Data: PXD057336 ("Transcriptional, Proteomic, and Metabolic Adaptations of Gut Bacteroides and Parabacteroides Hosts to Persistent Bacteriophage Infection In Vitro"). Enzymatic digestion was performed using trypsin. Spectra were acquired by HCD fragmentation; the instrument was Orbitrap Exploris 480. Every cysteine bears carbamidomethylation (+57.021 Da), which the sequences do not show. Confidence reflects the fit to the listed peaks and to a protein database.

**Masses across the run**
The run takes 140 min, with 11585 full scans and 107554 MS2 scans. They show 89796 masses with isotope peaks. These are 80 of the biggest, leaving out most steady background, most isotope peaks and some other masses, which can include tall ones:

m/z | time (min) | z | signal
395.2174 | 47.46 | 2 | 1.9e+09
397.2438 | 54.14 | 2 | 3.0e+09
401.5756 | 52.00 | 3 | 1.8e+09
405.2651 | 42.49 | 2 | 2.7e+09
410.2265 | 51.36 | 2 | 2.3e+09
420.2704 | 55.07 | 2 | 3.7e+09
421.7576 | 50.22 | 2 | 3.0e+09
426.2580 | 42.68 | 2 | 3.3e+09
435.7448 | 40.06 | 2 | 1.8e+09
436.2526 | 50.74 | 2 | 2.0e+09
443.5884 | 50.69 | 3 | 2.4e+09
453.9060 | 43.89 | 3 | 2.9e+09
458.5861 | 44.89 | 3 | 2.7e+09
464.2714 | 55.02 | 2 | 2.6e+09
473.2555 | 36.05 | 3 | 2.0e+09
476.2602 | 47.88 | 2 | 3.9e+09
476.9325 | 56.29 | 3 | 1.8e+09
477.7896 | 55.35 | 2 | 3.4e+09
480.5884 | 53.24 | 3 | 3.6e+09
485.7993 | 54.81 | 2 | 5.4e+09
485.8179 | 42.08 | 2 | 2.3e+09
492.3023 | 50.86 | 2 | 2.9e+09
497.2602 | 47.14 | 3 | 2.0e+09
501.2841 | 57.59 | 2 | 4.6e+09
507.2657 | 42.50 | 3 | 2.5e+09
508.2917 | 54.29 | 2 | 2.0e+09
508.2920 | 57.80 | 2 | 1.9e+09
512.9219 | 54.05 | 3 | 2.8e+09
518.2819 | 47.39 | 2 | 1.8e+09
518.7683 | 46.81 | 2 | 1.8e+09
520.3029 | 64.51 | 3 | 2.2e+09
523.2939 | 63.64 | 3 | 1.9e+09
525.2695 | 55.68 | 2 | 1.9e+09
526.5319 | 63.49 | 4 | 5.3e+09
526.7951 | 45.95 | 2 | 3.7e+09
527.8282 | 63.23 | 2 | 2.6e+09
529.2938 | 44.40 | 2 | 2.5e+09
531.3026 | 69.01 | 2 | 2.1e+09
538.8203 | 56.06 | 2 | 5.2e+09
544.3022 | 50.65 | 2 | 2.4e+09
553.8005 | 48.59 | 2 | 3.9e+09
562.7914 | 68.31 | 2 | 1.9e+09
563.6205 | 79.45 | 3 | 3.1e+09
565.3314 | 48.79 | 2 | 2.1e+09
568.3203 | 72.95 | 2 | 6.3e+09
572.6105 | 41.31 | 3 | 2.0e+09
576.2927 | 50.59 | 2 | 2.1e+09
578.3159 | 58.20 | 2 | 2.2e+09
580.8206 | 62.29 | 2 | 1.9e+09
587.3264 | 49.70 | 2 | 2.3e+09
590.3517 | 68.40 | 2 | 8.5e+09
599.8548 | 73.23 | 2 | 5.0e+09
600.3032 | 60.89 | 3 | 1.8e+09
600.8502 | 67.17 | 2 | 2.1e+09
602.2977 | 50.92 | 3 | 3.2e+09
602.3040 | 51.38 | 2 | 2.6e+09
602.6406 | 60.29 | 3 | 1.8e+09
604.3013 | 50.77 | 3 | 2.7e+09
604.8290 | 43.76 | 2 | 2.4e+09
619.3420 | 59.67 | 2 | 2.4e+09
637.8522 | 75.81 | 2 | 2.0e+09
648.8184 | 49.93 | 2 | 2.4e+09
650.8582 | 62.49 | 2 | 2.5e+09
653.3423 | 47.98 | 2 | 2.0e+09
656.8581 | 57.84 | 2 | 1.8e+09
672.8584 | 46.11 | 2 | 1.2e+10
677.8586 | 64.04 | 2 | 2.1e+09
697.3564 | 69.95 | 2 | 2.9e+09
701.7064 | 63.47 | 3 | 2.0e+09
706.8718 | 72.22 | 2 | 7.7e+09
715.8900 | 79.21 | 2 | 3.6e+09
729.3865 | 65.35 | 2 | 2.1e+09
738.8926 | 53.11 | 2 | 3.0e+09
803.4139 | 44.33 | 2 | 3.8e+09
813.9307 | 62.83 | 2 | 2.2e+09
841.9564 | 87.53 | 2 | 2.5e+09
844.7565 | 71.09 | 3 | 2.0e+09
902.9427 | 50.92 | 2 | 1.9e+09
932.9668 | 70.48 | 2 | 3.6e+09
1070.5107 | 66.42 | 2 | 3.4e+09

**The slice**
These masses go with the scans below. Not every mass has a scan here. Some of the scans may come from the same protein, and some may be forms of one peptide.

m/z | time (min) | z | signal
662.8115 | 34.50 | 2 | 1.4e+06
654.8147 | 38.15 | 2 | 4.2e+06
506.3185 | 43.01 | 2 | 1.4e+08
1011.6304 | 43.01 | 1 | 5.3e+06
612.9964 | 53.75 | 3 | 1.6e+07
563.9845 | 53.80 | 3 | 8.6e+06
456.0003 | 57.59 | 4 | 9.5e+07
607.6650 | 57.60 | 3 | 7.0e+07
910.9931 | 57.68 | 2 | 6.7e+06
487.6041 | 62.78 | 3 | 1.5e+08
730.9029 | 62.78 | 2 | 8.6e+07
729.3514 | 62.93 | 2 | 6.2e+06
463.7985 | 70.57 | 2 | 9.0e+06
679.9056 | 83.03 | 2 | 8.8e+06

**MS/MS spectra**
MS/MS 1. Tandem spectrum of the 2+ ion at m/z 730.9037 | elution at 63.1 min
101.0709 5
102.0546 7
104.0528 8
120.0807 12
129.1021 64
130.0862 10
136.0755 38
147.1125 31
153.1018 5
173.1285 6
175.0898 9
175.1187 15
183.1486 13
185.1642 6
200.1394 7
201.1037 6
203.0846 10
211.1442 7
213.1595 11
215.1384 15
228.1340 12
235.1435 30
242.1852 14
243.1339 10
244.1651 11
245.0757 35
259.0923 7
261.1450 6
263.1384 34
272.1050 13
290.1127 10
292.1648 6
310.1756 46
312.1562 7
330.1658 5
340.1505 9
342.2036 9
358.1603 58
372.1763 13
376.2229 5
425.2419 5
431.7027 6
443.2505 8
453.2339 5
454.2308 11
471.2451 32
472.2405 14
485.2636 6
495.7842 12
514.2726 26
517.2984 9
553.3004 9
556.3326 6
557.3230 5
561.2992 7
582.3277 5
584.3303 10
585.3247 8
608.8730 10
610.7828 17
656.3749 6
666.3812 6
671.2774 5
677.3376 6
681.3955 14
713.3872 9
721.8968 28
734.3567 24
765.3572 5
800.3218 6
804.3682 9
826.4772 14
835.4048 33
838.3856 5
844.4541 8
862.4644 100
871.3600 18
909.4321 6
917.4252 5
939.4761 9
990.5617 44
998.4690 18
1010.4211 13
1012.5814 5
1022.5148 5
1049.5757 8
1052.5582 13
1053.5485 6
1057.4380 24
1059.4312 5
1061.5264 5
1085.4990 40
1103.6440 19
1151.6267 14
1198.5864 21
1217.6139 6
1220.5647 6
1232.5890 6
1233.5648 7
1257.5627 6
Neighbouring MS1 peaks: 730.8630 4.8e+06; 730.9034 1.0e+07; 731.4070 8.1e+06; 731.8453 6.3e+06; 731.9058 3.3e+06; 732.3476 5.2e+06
Best match: EDIIKPENLVYK - secure
From: 2-oxoglutarate oxidoreductase (DWX27_06270, A0A3E4KTU9, Bacteroides intestinalis)
Marked peaks: 102.0546 a1; 129.1021 y1-H2O; 130.0862 y1-NH3; 136.0755 imm Y; 147.1125 y1; 245.0757 b2; 292.1648 y2-H2O; 310.1756 y2; 330.1658 a3; 340.1505 b3-H2O; 342.2036 internal DII; 358.1603 b3; 376.2229 internal LVY; 443.2505 a4; 453.2339 b4-H2O; 454.2308 internal PENL; 471.2451 b4; 495.7842 y8++; 553.3004 internal PENLV; 608.8730 y10++; 666.3812 y11++; 721.8968 precursor-H2O++; 844.4541 y7-H2O; 862.4644 y7; 939.4761 b8; 990.5617 y8; 1052.5582 b9; 1103.6440 y9; 1151.6267 b10

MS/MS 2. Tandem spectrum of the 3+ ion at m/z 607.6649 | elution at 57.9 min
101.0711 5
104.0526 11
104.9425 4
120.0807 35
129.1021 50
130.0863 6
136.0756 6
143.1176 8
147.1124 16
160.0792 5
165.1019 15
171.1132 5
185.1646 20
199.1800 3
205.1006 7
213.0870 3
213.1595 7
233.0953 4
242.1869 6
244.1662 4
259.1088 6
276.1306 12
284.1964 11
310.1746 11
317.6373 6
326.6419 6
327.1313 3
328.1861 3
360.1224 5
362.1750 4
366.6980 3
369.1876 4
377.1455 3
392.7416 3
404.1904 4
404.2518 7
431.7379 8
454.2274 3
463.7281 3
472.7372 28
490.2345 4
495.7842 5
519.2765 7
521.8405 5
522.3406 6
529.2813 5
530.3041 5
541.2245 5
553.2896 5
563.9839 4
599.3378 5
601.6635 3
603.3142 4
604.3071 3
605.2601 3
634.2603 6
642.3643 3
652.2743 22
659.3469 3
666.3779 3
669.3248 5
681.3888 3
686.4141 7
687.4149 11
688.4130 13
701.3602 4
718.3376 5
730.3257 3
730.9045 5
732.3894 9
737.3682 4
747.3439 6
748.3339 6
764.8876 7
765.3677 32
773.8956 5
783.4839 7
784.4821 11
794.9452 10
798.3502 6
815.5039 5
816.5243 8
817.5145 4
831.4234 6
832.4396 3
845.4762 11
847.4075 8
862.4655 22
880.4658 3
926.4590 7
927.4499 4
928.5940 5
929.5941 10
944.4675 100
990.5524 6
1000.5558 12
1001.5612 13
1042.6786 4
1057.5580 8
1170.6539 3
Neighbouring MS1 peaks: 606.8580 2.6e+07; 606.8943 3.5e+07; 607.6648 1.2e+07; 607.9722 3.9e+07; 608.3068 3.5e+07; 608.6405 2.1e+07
Relative to scan 1, the neutral mass is about 360.18 Da heavier. The peaks in common include scan 1's y1, y2, y7, y8, y8++ and y11++. Moved by the same mass: that scan's b2 to 605.2601 (b5 here), b3 to 718.3376 (b6 here), b4 to 831.4234 (b7 here).
Best match: MTKEDIIKPENLVYK - secure
From: 2-oxoglutarate oxidoreductase (DWX27_06270, A0A3E4KTU9, Bacteroides intestinalis)
Marked peaks: 104.0526 imm M; 129.1021 y1-H2O; 130.0863 y1-NH3; 136.0756 imm Y; 147.1124 y1; 205.1006 a2; 233.0953 b2; 310.1746 y2; 431.7379 y7++; 490.2345 b4; 495.7842 y8++; 530.3041 y13+++; 563.9839 y14+++; 601.6635 precursor-H2O+++; 605.2601 b5; 666.3779 y11++; 718.3376 b6; 730.9045 y12++; 794.9452 y13++; 831.4234 b7; 845.4762 y14++; 862.4655 y7; 990.5524 y8
Probably co-isolated: FQQTM[Oxidation]ILPDNVDKEK (3+, m/z 607.97): 404.1904 b3; 404.2518 y3; 519.2765 y4; 652.2743 b5; 732.3894 y6; 944.4675 y8; 1057.5580 y9

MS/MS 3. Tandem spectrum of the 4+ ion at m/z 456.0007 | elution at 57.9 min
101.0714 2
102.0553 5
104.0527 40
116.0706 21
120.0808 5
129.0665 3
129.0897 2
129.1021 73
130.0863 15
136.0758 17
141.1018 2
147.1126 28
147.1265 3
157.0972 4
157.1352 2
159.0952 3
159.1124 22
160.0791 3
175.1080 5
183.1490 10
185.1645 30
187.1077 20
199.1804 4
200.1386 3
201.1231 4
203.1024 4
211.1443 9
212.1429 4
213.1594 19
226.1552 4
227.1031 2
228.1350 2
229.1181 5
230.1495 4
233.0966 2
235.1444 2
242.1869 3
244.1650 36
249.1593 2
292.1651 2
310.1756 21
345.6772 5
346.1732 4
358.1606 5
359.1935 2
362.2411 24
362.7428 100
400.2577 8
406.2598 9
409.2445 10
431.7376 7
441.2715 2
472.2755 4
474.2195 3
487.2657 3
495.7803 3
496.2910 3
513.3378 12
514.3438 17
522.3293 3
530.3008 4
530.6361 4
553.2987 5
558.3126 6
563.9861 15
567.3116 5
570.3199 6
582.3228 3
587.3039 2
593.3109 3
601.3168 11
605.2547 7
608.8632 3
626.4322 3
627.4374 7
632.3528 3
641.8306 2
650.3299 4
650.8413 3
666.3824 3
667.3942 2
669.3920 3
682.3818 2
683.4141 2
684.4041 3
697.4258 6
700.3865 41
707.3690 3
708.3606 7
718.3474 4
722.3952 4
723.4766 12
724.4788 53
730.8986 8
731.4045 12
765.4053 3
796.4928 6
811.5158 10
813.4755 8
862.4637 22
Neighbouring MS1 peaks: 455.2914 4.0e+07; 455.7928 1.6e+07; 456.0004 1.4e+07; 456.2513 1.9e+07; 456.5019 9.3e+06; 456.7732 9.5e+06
Same neutral mass as scan 2, in a different charge state and at about the same time. Shared peaks include that scan's y2, y7, y7++, y8++, y11++, y12++, y13+++ and y14+++.
Best match: MTKEDIIKPENLVYK - secure
From: 2-oxoglutarate oxidoreductase (DWX27_06270, A0A3E4KTU9, Bacteroides intestinalis)
Marked peaks: 102.0553 imm E; 104.0527 imm M; 129.1021 y1-H2O; 130.0863 y1-NH3; 136.0758 imm Y; 147.1126 y1; 233.0966 b2; 292.1651 y2-H2O; 310.1756 y2; 358.1606 internal EDI; 409.2445 y3; 431.7376 y7++; 474.2195 internal TKED; 487.2657 y8-NH3++; 495.7803 y8++; 522.3293 y4; 530.3008 y13+++; 530.6361 y13+++ 13C; 553.2987 internal PENLV; 563.9861 y14+++; 593.3109 b10++; 605.2547 b5; 608.8632 y10++; 641.8306 b11-NH3++; 650.3299 b11++; 666.3824 y11++; 718.3474 b6; 722.3952 y12-NH3++; 730.8986 y12++; 731.4045 y12++ 13C; 765.4053 y6; 862.4637 y7
Probably co-isolated: VLVEIDPK (2+, m/z 456.77): 213.1594 b2; 244.1650 y2; 359.1935 y3; 441.2715 b4; 472.2755 y4; 601.3168 y5; 700.3865 y6

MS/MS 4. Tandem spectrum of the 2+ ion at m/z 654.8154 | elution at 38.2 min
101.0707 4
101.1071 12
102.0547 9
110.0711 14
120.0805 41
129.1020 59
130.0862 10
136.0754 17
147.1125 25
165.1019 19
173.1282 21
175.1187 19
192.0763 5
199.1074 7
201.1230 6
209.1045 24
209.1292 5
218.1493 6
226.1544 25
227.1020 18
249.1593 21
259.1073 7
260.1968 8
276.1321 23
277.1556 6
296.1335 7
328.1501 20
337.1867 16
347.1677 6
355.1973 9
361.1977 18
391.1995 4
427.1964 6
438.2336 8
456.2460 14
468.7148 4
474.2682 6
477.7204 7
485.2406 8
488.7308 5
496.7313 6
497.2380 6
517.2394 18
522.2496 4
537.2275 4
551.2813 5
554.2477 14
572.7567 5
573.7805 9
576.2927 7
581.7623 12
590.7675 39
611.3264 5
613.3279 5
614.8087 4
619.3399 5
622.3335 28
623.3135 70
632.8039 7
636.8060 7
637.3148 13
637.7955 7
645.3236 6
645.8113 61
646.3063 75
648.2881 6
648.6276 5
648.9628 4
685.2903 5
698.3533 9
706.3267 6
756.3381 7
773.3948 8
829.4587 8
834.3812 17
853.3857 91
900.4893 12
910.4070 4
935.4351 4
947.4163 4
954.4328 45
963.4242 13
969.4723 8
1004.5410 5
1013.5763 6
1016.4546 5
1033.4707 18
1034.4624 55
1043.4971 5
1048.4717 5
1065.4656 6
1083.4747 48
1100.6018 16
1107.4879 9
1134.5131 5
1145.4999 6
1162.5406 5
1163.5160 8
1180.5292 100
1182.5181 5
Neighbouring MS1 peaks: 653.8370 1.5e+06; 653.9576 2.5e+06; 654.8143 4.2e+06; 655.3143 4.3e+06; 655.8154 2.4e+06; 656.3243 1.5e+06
Best match: KPETPAMYSER - secure
From: Thiamine phosphate synthase (DWX27_00455, A0A3E4KT22, Bacteroides intestinalis)
Marked peaks: 101.1071 a1; 102.0547 imm E; 136.0754 imm Y; 175.1187 y1; 199.1074 internal TP; 209.1292 b2-NH3; 226.1544 b2; 227.1020 internal PE; 277.1556 b5++; 328.1501 internal PET; 337.1867 b3-H2O; 355.1973 b3; 427.1964 y7++; 438.2336 b4-H2O; 456.2460 b4; 468.7148 y8-H2O++; 477.7204 y8++; 537.2275 y4-NH3; 581.7623 y10-H2O++; 590.7675 y10++; 645.8113 precursor-H2O++; 646.3063 precursor-NH3++; 685.2903 y5; 756.3381 y6; 853.3857 y7; 954.4328 y8; 1065.4656 y9-H2O; 1083.4747 y9; 1134.5131 b10; 1180.5292 y10
Probably co-isolated: FQAEGATEEEAK (2+, m/z 655.30): 147.1125 y1; 218.1493 y2; 276.1321 b2; 706.3267 y6; 834.3812 y8; 963.4242 y9; 1034.4624 y10

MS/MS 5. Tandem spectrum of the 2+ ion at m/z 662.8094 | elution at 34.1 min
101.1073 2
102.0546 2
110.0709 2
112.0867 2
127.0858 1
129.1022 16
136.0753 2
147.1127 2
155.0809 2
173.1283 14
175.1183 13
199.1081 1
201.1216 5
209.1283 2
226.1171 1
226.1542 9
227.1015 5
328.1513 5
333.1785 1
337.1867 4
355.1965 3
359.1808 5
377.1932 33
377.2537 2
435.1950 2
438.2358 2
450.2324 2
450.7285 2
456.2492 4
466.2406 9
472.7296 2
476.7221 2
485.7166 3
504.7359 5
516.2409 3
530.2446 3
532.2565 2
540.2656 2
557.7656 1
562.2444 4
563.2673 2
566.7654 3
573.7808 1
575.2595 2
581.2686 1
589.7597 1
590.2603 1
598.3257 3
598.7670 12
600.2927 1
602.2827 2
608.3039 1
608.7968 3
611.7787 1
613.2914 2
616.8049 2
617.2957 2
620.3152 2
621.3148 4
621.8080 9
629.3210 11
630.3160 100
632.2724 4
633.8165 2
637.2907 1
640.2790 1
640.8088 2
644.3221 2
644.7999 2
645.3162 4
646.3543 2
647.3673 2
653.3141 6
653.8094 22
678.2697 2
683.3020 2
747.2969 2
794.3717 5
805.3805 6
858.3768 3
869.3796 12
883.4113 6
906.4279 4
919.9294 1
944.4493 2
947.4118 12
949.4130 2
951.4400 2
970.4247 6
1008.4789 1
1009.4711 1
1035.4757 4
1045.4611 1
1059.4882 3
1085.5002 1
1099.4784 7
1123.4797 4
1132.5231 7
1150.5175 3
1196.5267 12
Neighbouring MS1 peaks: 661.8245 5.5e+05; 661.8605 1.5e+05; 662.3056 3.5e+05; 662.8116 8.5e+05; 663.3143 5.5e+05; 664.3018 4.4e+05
Against scan 4, the neutral mass is about 15.99 Da heavier. Shared peaks include scan 4's b2, b3, b4 and y1. Shifted by that mass, divided by the ion's charge: that scan's b10 to 1150.5175, y7 to 869.3796, y7++ to 435.1950, y8 to 970.4247, y8++ to 485.7166.
Best match: KPETPAM[Oxidation]YSER - probable
From: Thiamine phosphate synthase (DWX27_00455, A0A3E4KT22, Bacteroides intestinalis)
Marked peaks: 101.1073 a1; 102.0546 imm E; 112.0867 imm R-NH3; 136.0753 imm Y; 175.1183 y1; 209.1283 b2-NH3; 226.1542 b2; 328.1513 internal PET; 337.1867 b3-H2O; 355.1965 b3; 435.1950 y7++; 438.2358 b4-H2O; 456.2492 b4; 485.7166 y8++; 566.7654 y10-CH4SO++; 589.7597 y10-H2O++; 590.2603 y10-NH3++; 598.7670 y10++; 637.2907 y5-CH4SO; 653.8094 precursor-H2O++; 805.3805 y7-CH4SO; 869.3796 y7; 906.4279 y8-CH4SO; 970.4247 y8; 1035.4757 y9-CH4SO; 1099.4784 y9; 1132.5231 y10-CH4SO; 1150.5175 b10; 1196.5267 y10

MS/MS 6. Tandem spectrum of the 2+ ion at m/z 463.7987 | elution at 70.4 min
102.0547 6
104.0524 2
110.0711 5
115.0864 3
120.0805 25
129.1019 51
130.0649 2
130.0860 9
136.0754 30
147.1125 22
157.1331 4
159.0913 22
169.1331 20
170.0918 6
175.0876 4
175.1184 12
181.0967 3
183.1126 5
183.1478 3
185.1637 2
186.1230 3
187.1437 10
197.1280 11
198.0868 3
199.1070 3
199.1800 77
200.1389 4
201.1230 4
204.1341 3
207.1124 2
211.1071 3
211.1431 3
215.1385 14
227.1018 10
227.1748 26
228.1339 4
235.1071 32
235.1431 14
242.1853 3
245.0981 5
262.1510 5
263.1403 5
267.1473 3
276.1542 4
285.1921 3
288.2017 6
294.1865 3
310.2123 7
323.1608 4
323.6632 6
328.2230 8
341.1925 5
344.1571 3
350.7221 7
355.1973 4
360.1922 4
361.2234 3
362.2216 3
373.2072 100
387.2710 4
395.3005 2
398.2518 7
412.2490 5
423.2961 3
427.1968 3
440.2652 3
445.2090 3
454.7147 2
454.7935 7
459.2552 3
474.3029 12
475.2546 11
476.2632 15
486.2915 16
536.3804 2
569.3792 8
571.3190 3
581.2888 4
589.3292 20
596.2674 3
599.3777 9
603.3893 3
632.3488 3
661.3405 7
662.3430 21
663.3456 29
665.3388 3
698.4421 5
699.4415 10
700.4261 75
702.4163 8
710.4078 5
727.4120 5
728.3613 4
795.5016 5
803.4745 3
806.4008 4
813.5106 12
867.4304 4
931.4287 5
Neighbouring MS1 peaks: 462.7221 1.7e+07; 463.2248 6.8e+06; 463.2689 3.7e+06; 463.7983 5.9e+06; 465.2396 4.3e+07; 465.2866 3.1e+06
Best match: LLTLIPEK - secure
From: Thiamine phosphate synthase (DWX27_00455, A0A3E4KT22, Bacteroides intestinalis)
Marked peaks: 102.0547 imm E; 129.1019 y1-H2O; 130.0860 y1-NH3; 147.1125 y1; 199.1800 a2; 227.1748 b2; 276.1542 y2; 310.2123 b3-H2O; 328.2230 b3; 350.7221 y6++; 355.1973 y3-H2O; 373.2072 y3; 398.2518 y7-H2O++; 423.2961 b4-H2O; 454.7935 precursor-H2O++; 486.2915 y4; 536.3804 b5-H2O; 599.3777 y5; 700.4261 y6; 795.5016 y7-H2O; 813.5106 y7
Probably co-isolated: LKPM[Oxidation]VTLDSVLR (3+, m/z 463.27): 175.1184 y1; 242.1853 b2; 288.2017 y2; 387.2710 y3; 474.3029 y4; 589.3292 y5; 702.4163 y6

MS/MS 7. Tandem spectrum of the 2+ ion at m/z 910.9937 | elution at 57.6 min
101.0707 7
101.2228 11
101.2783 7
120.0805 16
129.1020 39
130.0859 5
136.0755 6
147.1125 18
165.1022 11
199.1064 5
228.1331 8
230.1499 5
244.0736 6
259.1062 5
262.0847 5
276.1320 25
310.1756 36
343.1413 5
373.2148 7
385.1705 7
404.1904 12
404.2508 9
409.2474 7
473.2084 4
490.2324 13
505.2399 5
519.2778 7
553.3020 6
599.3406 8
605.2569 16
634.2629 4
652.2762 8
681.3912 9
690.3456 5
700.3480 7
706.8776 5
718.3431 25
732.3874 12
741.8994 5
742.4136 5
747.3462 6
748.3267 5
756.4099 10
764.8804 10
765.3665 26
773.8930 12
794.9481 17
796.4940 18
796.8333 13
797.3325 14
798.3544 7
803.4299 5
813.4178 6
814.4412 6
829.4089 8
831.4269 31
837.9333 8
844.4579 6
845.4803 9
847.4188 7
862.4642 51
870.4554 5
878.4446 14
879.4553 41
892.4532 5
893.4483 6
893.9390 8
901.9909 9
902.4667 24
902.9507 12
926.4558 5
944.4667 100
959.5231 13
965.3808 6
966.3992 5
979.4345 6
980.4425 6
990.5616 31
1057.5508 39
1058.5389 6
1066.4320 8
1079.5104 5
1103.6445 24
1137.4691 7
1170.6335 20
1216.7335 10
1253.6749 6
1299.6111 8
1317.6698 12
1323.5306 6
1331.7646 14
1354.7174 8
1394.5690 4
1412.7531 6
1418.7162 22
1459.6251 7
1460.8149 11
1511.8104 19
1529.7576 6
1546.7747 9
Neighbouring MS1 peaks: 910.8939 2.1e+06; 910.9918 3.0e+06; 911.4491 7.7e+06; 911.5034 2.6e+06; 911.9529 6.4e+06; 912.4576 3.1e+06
Same neutral mass as scan 2, at another charge and at about the same time. Shared peaks include scan 2's b6, b7, y1, y2, y7, y8, y13++ and y14++.
Best match: MTKEDIIKPENLVYK - secure
From: 2-oxoglutarate oxidoreductase (DWX27_06270, A0A3E4KTU9, Bacteroides intestinalis)
Marked peaks: 129.1020 y1-H2O; 130.0859 y1-NH3; 136.0755 imm Y; 147.1125 y1; 310.1756 y2; 409.2474 y3; 473.2084 b4-NH3; 490.2324 b4; 605.2569 b5; 690.3456 a6; 706.8776 b12++; 718.3431 b6; 756.4099 b13++; 794.9481 y13++; 803.4299 a7; 813.4178 b7-H2O; 831.4269 b7; 837.9333 b14++; 844.4579 y7-H2O; 845.4803 y14++; 862.4642 y7; 901.9909 precursor-H2O++; 959.5231 b8; 990.5616 y8; 1103.6445 y9; 1216.7335 y10; 1331.7646 y11; 1412.7531 b12; 1460.8149 y12; 1511.8104 b13
Probably co-isolated: FQQTM[Oxidation]ILPDNVDKEK (2+, m/z 911.45): 276.1320 b2; 404.1904 b3; 404.2508 y3; 505.2399 b4; 519.2778 y4; 652.2762 b5; 732.3874 y6; 847.4188 y7; 878.4446 b7; 944.4667 y8; 1057.5508 y9; 1170.6335 y10; 1317.6698 y11; 1418.7162 y12; 1546.7747 y13

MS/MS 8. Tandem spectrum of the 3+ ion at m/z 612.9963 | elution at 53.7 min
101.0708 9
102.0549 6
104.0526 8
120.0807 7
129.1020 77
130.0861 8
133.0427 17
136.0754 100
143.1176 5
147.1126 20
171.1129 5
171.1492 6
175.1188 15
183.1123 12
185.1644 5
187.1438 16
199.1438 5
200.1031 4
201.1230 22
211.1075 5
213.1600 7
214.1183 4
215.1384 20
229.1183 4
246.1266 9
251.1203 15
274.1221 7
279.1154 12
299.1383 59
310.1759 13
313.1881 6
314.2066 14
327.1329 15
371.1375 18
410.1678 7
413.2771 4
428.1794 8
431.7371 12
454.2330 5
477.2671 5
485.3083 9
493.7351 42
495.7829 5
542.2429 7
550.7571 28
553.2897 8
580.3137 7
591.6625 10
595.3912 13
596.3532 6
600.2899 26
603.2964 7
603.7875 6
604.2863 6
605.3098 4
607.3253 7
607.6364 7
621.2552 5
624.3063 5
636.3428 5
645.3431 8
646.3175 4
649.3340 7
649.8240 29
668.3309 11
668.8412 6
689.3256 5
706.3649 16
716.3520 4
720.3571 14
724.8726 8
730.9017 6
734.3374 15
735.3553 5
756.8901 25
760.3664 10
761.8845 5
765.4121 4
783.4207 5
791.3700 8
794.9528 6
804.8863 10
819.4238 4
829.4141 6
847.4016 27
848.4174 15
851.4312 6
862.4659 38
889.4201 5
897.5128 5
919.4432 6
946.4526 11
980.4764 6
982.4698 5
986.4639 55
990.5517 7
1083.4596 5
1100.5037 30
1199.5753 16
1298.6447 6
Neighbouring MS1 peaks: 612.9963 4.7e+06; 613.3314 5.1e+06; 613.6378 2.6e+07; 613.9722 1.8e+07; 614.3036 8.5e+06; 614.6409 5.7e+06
Against scan 3, this peptide measures about 15.99 Da heavier. Recurring here: that scan's y1, y2, y6, y7, y7++, y8++ and y12++. Moved by the same mass: scan 3's b5 to 621.2552, b6 to 734.3374.
Best match: M[Oxidation]TKEDIIKPENLVYK - secure
From: 2-oxoglutarate oxidoreductase (DWX27_06270, A0A3E4KTU9, Bacteroides intestinalis)
Marked peaks: 102.0549 imm E; 104.0526 imm M; 129.1020 y1-H2O; 130.0861 y1-NH3; 136.0754 imm Y; 147.1126 y1; 310.1759 y2; 313.1881 b3-CH4SO; 431.7371 y7++; 495.7829 y8++; 591.6625 precursor-CH4SO+++; 607.3253 precursor-NH3+++; 621.2552 b5; 649.8240 b11-NH3++; 706.3649 b12-NH3++; 730.9017 y12++; 734.3374 b6; 765.4121 y6; 783.4207 b7-CH4SO; 794.9528 y13++; 829.4141 b7-H2O; 862.4659 y7; 990.5517 y8
Probably co-isolated: YYTIVVNPEDNNNKR (3+, m/z 613.64): 175.1188 y1; 327.1329 b2; 428.1794 b3; 645.3431 y5; 760.3664 y6; 986.4639 y8; 1100.5037 y9; 1199.5753 y10; 1298.6447 y11

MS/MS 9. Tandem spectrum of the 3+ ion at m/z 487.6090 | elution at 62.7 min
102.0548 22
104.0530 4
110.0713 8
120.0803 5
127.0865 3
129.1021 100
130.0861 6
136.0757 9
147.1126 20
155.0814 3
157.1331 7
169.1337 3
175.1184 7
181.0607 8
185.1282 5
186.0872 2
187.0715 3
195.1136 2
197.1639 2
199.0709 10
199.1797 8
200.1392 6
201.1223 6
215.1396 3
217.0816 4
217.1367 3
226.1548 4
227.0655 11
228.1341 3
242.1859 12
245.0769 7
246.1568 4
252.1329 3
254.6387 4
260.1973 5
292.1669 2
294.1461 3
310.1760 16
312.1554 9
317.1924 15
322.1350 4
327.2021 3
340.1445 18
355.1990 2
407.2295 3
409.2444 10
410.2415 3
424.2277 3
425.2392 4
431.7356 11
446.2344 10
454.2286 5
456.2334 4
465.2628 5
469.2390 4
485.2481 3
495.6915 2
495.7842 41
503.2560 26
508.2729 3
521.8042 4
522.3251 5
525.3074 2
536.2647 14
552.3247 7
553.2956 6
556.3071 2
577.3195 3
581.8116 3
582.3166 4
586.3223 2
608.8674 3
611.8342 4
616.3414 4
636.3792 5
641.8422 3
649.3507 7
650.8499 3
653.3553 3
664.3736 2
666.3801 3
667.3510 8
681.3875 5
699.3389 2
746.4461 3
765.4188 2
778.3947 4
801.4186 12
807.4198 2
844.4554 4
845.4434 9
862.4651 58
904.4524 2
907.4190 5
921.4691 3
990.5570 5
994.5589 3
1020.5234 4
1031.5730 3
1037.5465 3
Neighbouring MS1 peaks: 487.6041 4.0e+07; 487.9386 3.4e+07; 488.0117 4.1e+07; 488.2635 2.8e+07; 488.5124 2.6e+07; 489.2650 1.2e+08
Same neutral mass as scan 1, at another charge and at about the same time. Shared peaks include that scan's b2, y1, y2, y7, y8, y8++, y10++ and y11++.
Best match: EDIIKPENLVYK - probable
From: 2-oxoglutarate oxidoreductase (DWX27_06270, A0A3E4KTU9, Bacteroides intestinalis)
Marked peaks: 102.0548 a1; 129.1021 y1-H2O; 130.0861 y1-NH3; 136.0757 imm Y; 147.1126 y1; 217.0816 a2; 227.0655 b2-H2O; 245.0769 b2; 292.1669 y2-H2O; 310.1760 y2; 327.2021 internal NLV; 355.1990 internal KPE; 409.2444 y3; 431.7356 y7++; 454.2286 internal PENL; 469.2390 internal KPEN; 495.7842 y8++; 522.3251 y4; 552.3247 y9++; 553.2956 internal PENLV; 582.3166 b5-NH3; 608.8674 y10++; 666.3801 y11++; 765.4188 y6; 807.4198 b7-H2O; 844.4554 y7-H2O; 845.4434 y7-NH3; 862.4651 y7; 921.4691 b8-H2O; 990.5570 y8
Probably co-isolated: AMHPVLEELKGQIGEAAR (4+, m/z 488.01): 175.1184 y1; 246.1568 y2; 317.1924 y3; 340.1445 b3; 446.2344 y4; 503.2560 y5; 536.2647 b5; 616.3414 y6; 649.3507 b6; 778.3947 b7; 801.4186 y8; 1020.5234 b9

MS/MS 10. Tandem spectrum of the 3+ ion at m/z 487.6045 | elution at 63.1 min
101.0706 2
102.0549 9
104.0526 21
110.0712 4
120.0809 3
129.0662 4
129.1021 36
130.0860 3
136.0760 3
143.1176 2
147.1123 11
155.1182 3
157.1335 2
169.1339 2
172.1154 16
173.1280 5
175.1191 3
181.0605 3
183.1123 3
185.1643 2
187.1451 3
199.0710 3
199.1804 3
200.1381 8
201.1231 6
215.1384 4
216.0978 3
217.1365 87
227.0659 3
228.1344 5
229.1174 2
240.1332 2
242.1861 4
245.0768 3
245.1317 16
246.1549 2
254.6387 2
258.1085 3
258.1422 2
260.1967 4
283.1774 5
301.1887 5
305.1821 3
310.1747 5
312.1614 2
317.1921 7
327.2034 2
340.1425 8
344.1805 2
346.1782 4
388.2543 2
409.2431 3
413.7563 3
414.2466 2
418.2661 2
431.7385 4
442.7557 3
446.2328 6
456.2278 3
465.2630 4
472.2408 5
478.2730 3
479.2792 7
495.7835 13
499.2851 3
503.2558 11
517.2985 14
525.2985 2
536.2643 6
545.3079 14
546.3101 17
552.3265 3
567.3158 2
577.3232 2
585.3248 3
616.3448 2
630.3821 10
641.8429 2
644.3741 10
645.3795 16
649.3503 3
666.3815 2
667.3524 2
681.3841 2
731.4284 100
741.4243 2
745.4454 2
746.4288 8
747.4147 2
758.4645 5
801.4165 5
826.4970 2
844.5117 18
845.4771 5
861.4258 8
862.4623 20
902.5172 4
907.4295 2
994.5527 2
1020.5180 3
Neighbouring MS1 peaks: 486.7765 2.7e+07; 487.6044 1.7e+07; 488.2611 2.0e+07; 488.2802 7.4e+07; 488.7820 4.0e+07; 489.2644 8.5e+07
Same neutral mass as scan 1, in a different charge state and at about the same time. Shared peaks include scan 1's b2, y1, y2, y7, y8++ and y11++.
Best match: EDIIKPENLVYK - probable
From: 2-oxoglutarate oxidoreductase (DWX27_06270, A0A3E4KTU9, Bacteroides intestinalis)
Marked peaks: 102.0549 a1; 129.1021 y1-H2O; 130.0860 y1-NH3; 136.0760 imm Y; 147.1123 y1; 227.0659 b2-H2O; 245.0768 b2; 310.1747 y2; 409.2431 y3; 431.7385 y7++; 495.7835 y8++; 552.3265 y9++; 567.3158 b10-H2O++; 666.3815 y11++; 862.4623 y7
Probably co-isolated: AMHPVLEELKGQIGEAAR (4+, m/z 488.01): 175.1191 y1; 246.1549 y2; 317.1921 y3; 340.1425 b3; 446.2328 y4; 503.2558 y5; 536.2643 b5; 649.3503 b6; 801.4165 y8; 907.4295 b8; 1020.5180 b9

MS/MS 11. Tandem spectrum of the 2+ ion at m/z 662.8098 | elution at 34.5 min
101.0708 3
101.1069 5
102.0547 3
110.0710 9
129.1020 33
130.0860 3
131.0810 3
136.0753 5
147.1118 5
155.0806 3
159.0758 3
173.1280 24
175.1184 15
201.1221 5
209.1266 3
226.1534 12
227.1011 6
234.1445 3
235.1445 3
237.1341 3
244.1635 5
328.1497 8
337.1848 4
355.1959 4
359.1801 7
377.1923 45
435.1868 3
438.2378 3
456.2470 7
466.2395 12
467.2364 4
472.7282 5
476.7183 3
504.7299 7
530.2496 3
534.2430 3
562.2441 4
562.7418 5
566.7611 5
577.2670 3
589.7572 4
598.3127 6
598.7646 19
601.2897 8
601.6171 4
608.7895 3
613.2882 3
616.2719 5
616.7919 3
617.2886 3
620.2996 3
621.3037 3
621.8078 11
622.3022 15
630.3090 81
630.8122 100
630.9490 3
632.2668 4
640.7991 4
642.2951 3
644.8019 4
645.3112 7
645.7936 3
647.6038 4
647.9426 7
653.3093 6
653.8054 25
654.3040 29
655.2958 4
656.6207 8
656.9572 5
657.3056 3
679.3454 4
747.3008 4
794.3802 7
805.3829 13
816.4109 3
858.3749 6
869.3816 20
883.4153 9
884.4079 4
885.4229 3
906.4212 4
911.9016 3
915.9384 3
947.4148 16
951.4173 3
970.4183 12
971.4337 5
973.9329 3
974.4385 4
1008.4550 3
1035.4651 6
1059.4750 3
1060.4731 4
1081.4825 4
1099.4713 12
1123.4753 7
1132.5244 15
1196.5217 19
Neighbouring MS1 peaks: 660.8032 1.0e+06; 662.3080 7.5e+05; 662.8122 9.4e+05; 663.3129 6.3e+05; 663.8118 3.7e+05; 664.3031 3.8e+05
The same precursor as scan 5 and at about the same time. Shared peaks include that scan's b4, y1, y7, y7++, y8, y9, y10 and y10++.
Best match: KPETPAM[Oxidation]YSER - secure
From: Thiamine phosphate synthase (DWX27_00455, A0A3E4KT22, Bacteroides intestinalis)
Marked peaks: 101.1069 a1; 102.0547 imm E; 136.0753 imm Y; 175.1184 y1; 209.1266 b2-NH3; 226.1534 b2; 328.1497 internal PET; 337.1848 b3-H2O; 355.1959 b3; 435.1868 y7++; 438.2378 b4-H2O; 456.2470 b4; 476.7183 y8-H2O++; 566.7611 y10-CH4SO++; 589.7572 y10-H2O++; 598.7646 y10++; 630.8122 precursor-CH4SO++; 653.8054 precursor-H2O++; 654.3040 precursor-NH3++; 805.3829 y7-CH4SO; 869.3816 y7; 970.4183 y8; 1035.4651 y9-CH4SO; 1099.4713 y9; 1132.5244 y10-CH4SO; 1196.5217 y10

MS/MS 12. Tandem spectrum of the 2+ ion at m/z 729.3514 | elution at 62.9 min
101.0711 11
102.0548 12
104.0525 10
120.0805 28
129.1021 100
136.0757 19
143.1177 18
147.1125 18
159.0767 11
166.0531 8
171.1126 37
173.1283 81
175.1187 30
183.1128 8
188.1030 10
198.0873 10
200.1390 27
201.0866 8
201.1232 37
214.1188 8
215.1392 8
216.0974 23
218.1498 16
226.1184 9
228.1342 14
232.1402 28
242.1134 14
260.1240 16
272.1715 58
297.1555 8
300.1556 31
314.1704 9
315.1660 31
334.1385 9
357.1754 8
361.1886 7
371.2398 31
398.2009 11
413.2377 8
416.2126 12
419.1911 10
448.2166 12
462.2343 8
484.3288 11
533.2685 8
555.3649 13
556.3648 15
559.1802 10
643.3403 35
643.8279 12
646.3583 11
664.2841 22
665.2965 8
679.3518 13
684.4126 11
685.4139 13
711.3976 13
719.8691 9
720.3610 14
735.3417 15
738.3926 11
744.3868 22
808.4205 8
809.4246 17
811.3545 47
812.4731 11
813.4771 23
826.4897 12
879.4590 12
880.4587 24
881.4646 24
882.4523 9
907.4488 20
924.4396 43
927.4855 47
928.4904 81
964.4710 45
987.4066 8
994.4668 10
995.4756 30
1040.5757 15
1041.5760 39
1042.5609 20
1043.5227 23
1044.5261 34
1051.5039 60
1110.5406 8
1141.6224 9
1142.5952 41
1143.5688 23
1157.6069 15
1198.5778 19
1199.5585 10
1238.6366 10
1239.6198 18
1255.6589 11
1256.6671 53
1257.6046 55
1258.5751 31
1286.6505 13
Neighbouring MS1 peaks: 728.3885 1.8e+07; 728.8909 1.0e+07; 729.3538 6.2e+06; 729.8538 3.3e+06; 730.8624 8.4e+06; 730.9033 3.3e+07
Best match: TGTFSGYTPEELR - secure
From: Thiamine phosphate synthase (DWX27_00455, A0A3E4KT22, Bacteroides intestinalis)
Marked peaks: 102.0548 imm E; 120.0805 imm F; 136.0757 imm Y; 159.0767 b2; 175.1187 y1; 242.1134 b3-H2O; 260.1240 b3; 643.3403 y5; 744.3868 y6; 907.4488 y7; 964.4710 y8; 1051.5039 y9; 1198.5778 y10
Probably co-isolated: VAELYAAFEKDAK (2+, m/z 727.88): 147.1125 y1; 171.1126 b2; 218.1498 y2; 300.1556 b3; 413.2377 b4; 808.4205 y7; 879.4590 y8

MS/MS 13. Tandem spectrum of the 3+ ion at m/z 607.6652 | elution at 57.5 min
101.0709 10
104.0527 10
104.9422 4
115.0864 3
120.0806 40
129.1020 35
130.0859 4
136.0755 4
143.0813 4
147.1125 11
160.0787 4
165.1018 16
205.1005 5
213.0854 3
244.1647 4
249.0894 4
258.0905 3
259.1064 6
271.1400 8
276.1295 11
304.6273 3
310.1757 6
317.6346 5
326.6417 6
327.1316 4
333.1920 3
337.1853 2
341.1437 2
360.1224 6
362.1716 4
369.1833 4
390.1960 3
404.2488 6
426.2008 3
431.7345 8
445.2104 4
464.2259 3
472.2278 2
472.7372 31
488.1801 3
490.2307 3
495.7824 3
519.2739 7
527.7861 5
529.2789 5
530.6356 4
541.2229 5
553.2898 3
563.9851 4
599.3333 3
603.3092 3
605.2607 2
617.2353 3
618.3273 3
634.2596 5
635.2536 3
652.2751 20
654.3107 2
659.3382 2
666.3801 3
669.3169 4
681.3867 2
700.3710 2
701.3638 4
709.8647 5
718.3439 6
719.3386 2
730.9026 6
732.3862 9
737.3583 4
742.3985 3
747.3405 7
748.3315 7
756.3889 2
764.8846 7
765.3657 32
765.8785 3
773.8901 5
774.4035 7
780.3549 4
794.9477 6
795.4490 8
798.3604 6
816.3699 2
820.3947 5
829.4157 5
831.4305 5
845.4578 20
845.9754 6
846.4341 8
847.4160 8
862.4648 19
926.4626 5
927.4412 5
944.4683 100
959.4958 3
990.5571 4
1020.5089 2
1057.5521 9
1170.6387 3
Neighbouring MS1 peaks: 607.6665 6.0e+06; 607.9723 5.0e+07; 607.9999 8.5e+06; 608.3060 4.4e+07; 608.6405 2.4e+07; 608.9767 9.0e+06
The same neutral mass as scan 3, in a different charge state and at about the same time. Recurring here: that scan's y1, y2, y7, y7++, y8++, y11++, y12++ and y14+++.
Best match: MTKEDIIKPENLVYK - secure
From: 2-oxoglutarate oxidoreductase (DWX27_06270, A0A3E4KTU9, Bacteroides intestinalis)
Marked peaks: 104.0527 imm M; 129.1020 y1-H2O; 130.0859 y1-NH3; 136.0755 imm Y; 147.1125 y1; 205.1005 a2; 310.1757 y2; 333.1920 a3; 431.7345 y7++; 472.2278 b4-H2O; 490.2307 b4; 495.7824 y8++; 563.9851 y14+++; 605.2607 b5; 666.3801 y11++; 718.3439 b6; 730.9026 y12++; 794.9477 y13++; 795.4490 y13++ 13C; 829.4157 b14-NH3++; 831.4305 b7; 862.4648 y7; 990.5571 y8
Probably co-isolated: FQQTM[Oxidation]ILPDNVDKEK (3+, m/z 607.97): 404.2488 y3; 519.2739 y4; 652.2751 b5; 732.3862 y6; 847.4160 y7; 944.4683 y8; 1057.5521 y9; 1170.6387 y10

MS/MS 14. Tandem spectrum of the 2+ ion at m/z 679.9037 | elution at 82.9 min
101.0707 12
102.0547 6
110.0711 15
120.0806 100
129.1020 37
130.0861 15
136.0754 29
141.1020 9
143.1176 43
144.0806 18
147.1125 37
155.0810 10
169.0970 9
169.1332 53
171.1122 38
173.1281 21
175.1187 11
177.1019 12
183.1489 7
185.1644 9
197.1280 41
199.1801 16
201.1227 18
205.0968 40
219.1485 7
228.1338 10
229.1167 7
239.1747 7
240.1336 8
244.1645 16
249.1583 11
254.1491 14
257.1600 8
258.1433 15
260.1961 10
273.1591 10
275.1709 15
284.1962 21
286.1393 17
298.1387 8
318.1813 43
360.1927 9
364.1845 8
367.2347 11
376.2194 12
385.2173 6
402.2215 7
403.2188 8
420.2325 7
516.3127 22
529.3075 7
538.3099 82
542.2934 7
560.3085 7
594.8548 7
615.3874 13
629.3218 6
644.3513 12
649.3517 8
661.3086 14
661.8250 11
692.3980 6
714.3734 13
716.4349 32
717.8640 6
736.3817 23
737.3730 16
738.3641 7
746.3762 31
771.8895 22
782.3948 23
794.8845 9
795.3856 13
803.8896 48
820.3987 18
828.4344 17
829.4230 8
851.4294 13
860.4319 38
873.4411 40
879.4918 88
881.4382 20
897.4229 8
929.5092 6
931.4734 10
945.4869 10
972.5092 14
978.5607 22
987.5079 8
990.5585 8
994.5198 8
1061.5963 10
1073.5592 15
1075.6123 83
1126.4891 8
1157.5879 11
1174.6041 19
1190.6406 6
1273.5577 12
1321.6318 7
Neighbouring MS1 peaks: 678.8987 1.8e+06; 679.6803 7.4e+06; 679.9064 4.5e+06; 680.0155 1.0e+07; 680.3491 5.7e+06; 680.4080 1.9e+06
Best match: LGLPVYTVIQQK - secure
From: ATP-dependent DNA helicase UvrD2 (uvrD2, A0A6N2U2Z7, Bacteroides intestinalis)
Marked peaks: 101.0707 imm Q; 129.1020 y1-H2O; 130.0861 y1-NH3; 136.0754 imm Y; 143.1176 a2; 147.1125 y1; 171.1122 b2; 257.1600 y2-H2O; 258.1433 y2-NH3; 275.1709 y2; 284.1962 b3; 360.1927 internal PVY; 364.1845 internal VYT; 367.2347 internal GLPV; 385.2173 y3-H2O; 516.3127 y4; 529.3075 y9-H2O++; 538.3099 y9++; 560.3085 internal PVYTV; 594.8548 y10++; 615.3874 y5; 716.4349 y6; 879.4918 y7; 978.5607 y8; 1075.6123 y9
Probably co-isolated: FGILDGLM[Oxidation]TTVHSTTATQK (3+, m/z 679.68): 205.0968 b2; 318.1813 b3; 376.2194 y3; 649.3517 y6; 736.3817 y7; 873.4411 y8; 972.5092 y9; 1073.5592 y10; 1174.6041 y11; 1321.6318 y12

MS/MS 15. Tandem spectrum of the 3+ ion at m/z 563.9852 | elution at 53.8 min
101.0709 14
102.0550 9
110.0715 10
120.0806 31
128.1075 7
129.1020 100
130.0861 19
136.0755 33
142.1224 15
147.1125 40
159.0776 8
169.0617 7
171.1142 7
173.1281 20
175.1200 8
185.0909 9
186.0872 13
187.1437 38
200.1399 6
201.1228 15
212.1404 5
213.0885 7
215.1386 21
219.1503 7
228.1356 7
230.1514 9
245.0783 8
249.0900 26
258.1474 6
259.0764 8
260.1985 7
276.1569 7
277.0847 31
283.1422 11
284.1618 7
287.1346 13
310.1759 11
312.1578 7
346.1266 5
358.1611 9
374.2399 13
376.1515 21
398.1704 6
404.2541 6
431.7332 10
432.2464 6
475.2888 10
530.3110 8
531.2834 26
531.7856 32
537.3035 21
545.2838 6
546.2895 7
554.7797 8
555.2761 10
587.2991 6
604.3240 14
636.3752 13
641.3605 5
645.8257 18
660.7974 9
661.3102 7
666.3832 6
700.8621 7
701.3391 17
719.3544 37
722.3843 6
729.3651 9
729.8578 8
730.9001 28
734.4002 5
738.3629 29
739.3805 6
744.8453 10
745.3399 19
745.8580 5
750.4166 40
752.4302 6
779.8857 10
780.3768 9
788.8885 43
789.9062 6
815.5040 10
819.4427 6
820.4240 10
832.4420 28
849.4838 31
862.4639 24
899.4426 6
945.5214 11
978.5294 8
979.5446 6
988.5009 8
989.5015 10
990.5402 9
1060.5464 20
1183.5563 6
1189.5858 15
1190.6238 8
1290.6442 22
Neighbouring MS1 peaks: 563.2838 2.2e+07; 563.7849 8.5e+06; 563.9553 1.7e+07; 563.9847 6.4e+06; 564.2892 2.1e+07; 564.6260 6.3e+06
Compared with scan 7, the neutral mass is about 131.04 Da lighter. Shared peaks include that scan's y1, y2 and y7. Moved by the same mass, divided by the ion's charge: that scan's b6 to 587.2991 (b5 here), b12++ to 641.3605 (b11++ here).
Best match: TKEDIIKPENLVYK - secure
From: 2-oxoglutarate oxidoreductase (DWX27_06270, A0A3E4KTU9, Bacteroides intestinalis)
Marked peaks: 102.0550 imm E; 129.1020 y1-H2O; 130.0861 y1-NH3; 136.0755 imm Y; 147.1125 y1; 212.1404 b2-H2O; 230.1514 b2; 310.1759 y2; 431.7332 y7++; 587.2991 b5; 636.3752 y5; 641.3605 b11++; 666.3832 y11++; 722.3843 y12-NH3++; 730.9001 y12++; 862.4639 y7

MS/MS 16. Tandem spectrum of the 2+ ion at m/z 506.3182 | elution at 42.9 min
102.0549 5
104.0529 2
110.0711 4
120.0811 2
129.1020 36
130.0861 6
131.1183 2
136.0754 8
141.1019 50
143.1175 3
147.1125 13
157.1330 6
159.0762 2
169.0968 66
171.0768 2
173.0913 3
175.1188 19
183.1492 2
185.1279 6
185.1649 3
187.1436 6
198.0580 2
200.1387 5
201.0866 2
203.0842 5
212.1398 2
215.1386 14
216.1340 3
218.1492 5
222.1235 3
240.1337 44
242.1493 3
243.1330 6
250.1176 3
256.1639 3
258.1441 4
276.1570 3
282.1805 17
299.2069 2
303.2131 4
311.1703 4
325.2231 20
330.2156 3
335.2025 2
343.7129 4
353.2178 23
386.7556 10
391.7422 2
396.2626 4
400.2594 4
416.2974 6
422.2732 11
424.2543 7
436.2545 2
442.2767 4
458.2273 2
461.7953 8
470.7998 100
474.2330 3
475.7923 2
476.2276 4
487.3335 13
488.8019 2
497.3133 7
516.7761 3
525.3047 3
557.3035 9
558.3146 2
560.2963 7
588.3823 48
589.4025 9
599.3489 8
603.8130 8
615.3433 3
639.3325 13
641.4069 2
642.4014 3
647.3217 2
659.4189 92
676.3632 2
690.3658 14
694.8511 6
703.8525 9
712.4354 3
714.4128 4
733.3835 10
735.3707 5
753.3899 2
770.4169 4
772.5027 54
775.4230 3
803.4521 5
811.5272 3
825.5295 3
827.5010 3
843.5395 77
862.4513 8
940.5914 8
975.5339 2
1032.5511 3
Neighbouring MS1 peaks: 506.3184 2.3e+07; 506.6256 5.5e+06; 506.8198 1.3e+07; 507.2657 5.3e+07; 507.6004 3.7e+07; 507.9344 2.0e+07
Best match: APALATAIKR - secure
From: 2-oxoglutarate oxidoreductase (DWX27_06270, A0A3E4KTU9, Bacteroides intestinalis)
Marked peaks: 141.1019 a2; 157.1330 internal AL-CO; 169.0968 b2; 173.0913 internal AT; 175.1188 y1; 185.1279 internal AL; 212.1398 a3; 222.1235 b3-H2O; 240.1337 b3; 256.1639 internal ALA; 282.1805 internal PAL; 303.2131 y2; 325.2231 a4; 330.2156 y6++; 353.2178 b4; 386.7556 y7++; 396.2626 a5; 416.2974 y3; 422.2732 y8++; 424.2543 b5; 461.7953 y9-H2O++; 470.7998 y9++; 487.3335 y4; 497.3133 precursor-H2O++; 525.3047 b6; 588.3823 y5; 641.4069 y6-H2O; 659.4189 y6; 772.5027 y7; 825.5295 y8-H2O; 843.5395 y8; 940.5914 y9
Probably co-isolated: IEASSGLSKEEIEK (3+, m/z 507.27): 147.1125 y1; 243.1330 b2; 276.1570 y2; 647.3217 y5; 775.4230 y6; 862.4513 y7; 975.5339 y8; 1032.5511 y9

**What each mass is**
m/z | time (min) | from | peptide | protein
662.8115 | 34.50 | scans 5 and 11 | KPETPAM[Oxidation]YSER | Thiamine phosphate synthase (A0A3E4KT22)
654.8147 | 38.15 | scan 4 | KPETPAMYSER | Thiamine phosphate synthase (A0A3E4KT22)
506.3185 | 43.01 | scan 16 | APALATAIKR | 2-oxoglutarate oxidoreductase (A0A3E4KTU9)
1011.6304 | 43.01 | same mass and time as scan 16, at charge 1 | APALATAIKR | 2-oxoglutarate oxidoreductase (A0A3E4KTU9)
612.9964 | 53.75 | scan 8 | M[Oxidation]TKEDIIKPENLVYK | 2-oxoglutarate oxidoreductase (A0A3E4KTU9)
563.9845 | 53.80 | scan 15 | TKEDIIKPENLVYK | 2-oxoglutarate oxidoreductase (A0A3E4KTU9)
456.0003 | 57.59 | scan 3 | MTKEDIIKPENLVYK | 2-oxoglutarate oxidoreductase (A0A3E4KTU9)
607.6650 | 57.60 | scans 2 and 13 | MTKEDIIKPENLVYK | 2-oxoglutarate oxidoreductase (A0A3E4KTU9)
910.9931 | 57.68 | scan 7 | MTKEDIIKPENLVYK | 2-oxoglutarate oxidoreductase (A0A3E4KTU9)
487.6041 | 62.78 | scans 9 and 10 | EDIIKPENLVYK | 2-oxoglutarate oxidoreductase (A0A3E4KTU9)
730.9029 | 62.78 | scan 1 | EDIIKPENLVYK | 2-oxoglutarate oxidoreductase (A0A3E4KTU9)
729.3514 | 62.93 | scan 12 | TGTFSGYTPEELR | Thiamine phosphate synthase (A0A3E4KT22)
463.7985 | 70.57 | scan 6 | LLTLIPEK | Thiamine phosphate synthase (A0A3E4KT22)
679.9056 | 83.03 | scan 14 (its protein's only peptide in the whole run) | LGLPVYTVIQQK | uvrD2 (rests on one peptide)

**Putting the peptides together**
- Scans 1, 2, 3, 7, 8, 9, 10, 13, 15 and 16: 4 peptides of 2-oxoglutarate oxidoreductase (DWX27_06270, A0A3E4KTU9, Bacteroides intestinalis). These scans cover residues 1-15 and 81-90 of its 253 residues.
- Scans 4, 5, 6, 11 and 12: 3 peptides of Thiamine phosphate synthase (DWX27_00455, A0A3E4KT22, Bacteroides intestinalis). These scans cover residues 34-52 and 123-135 of its 202 residues.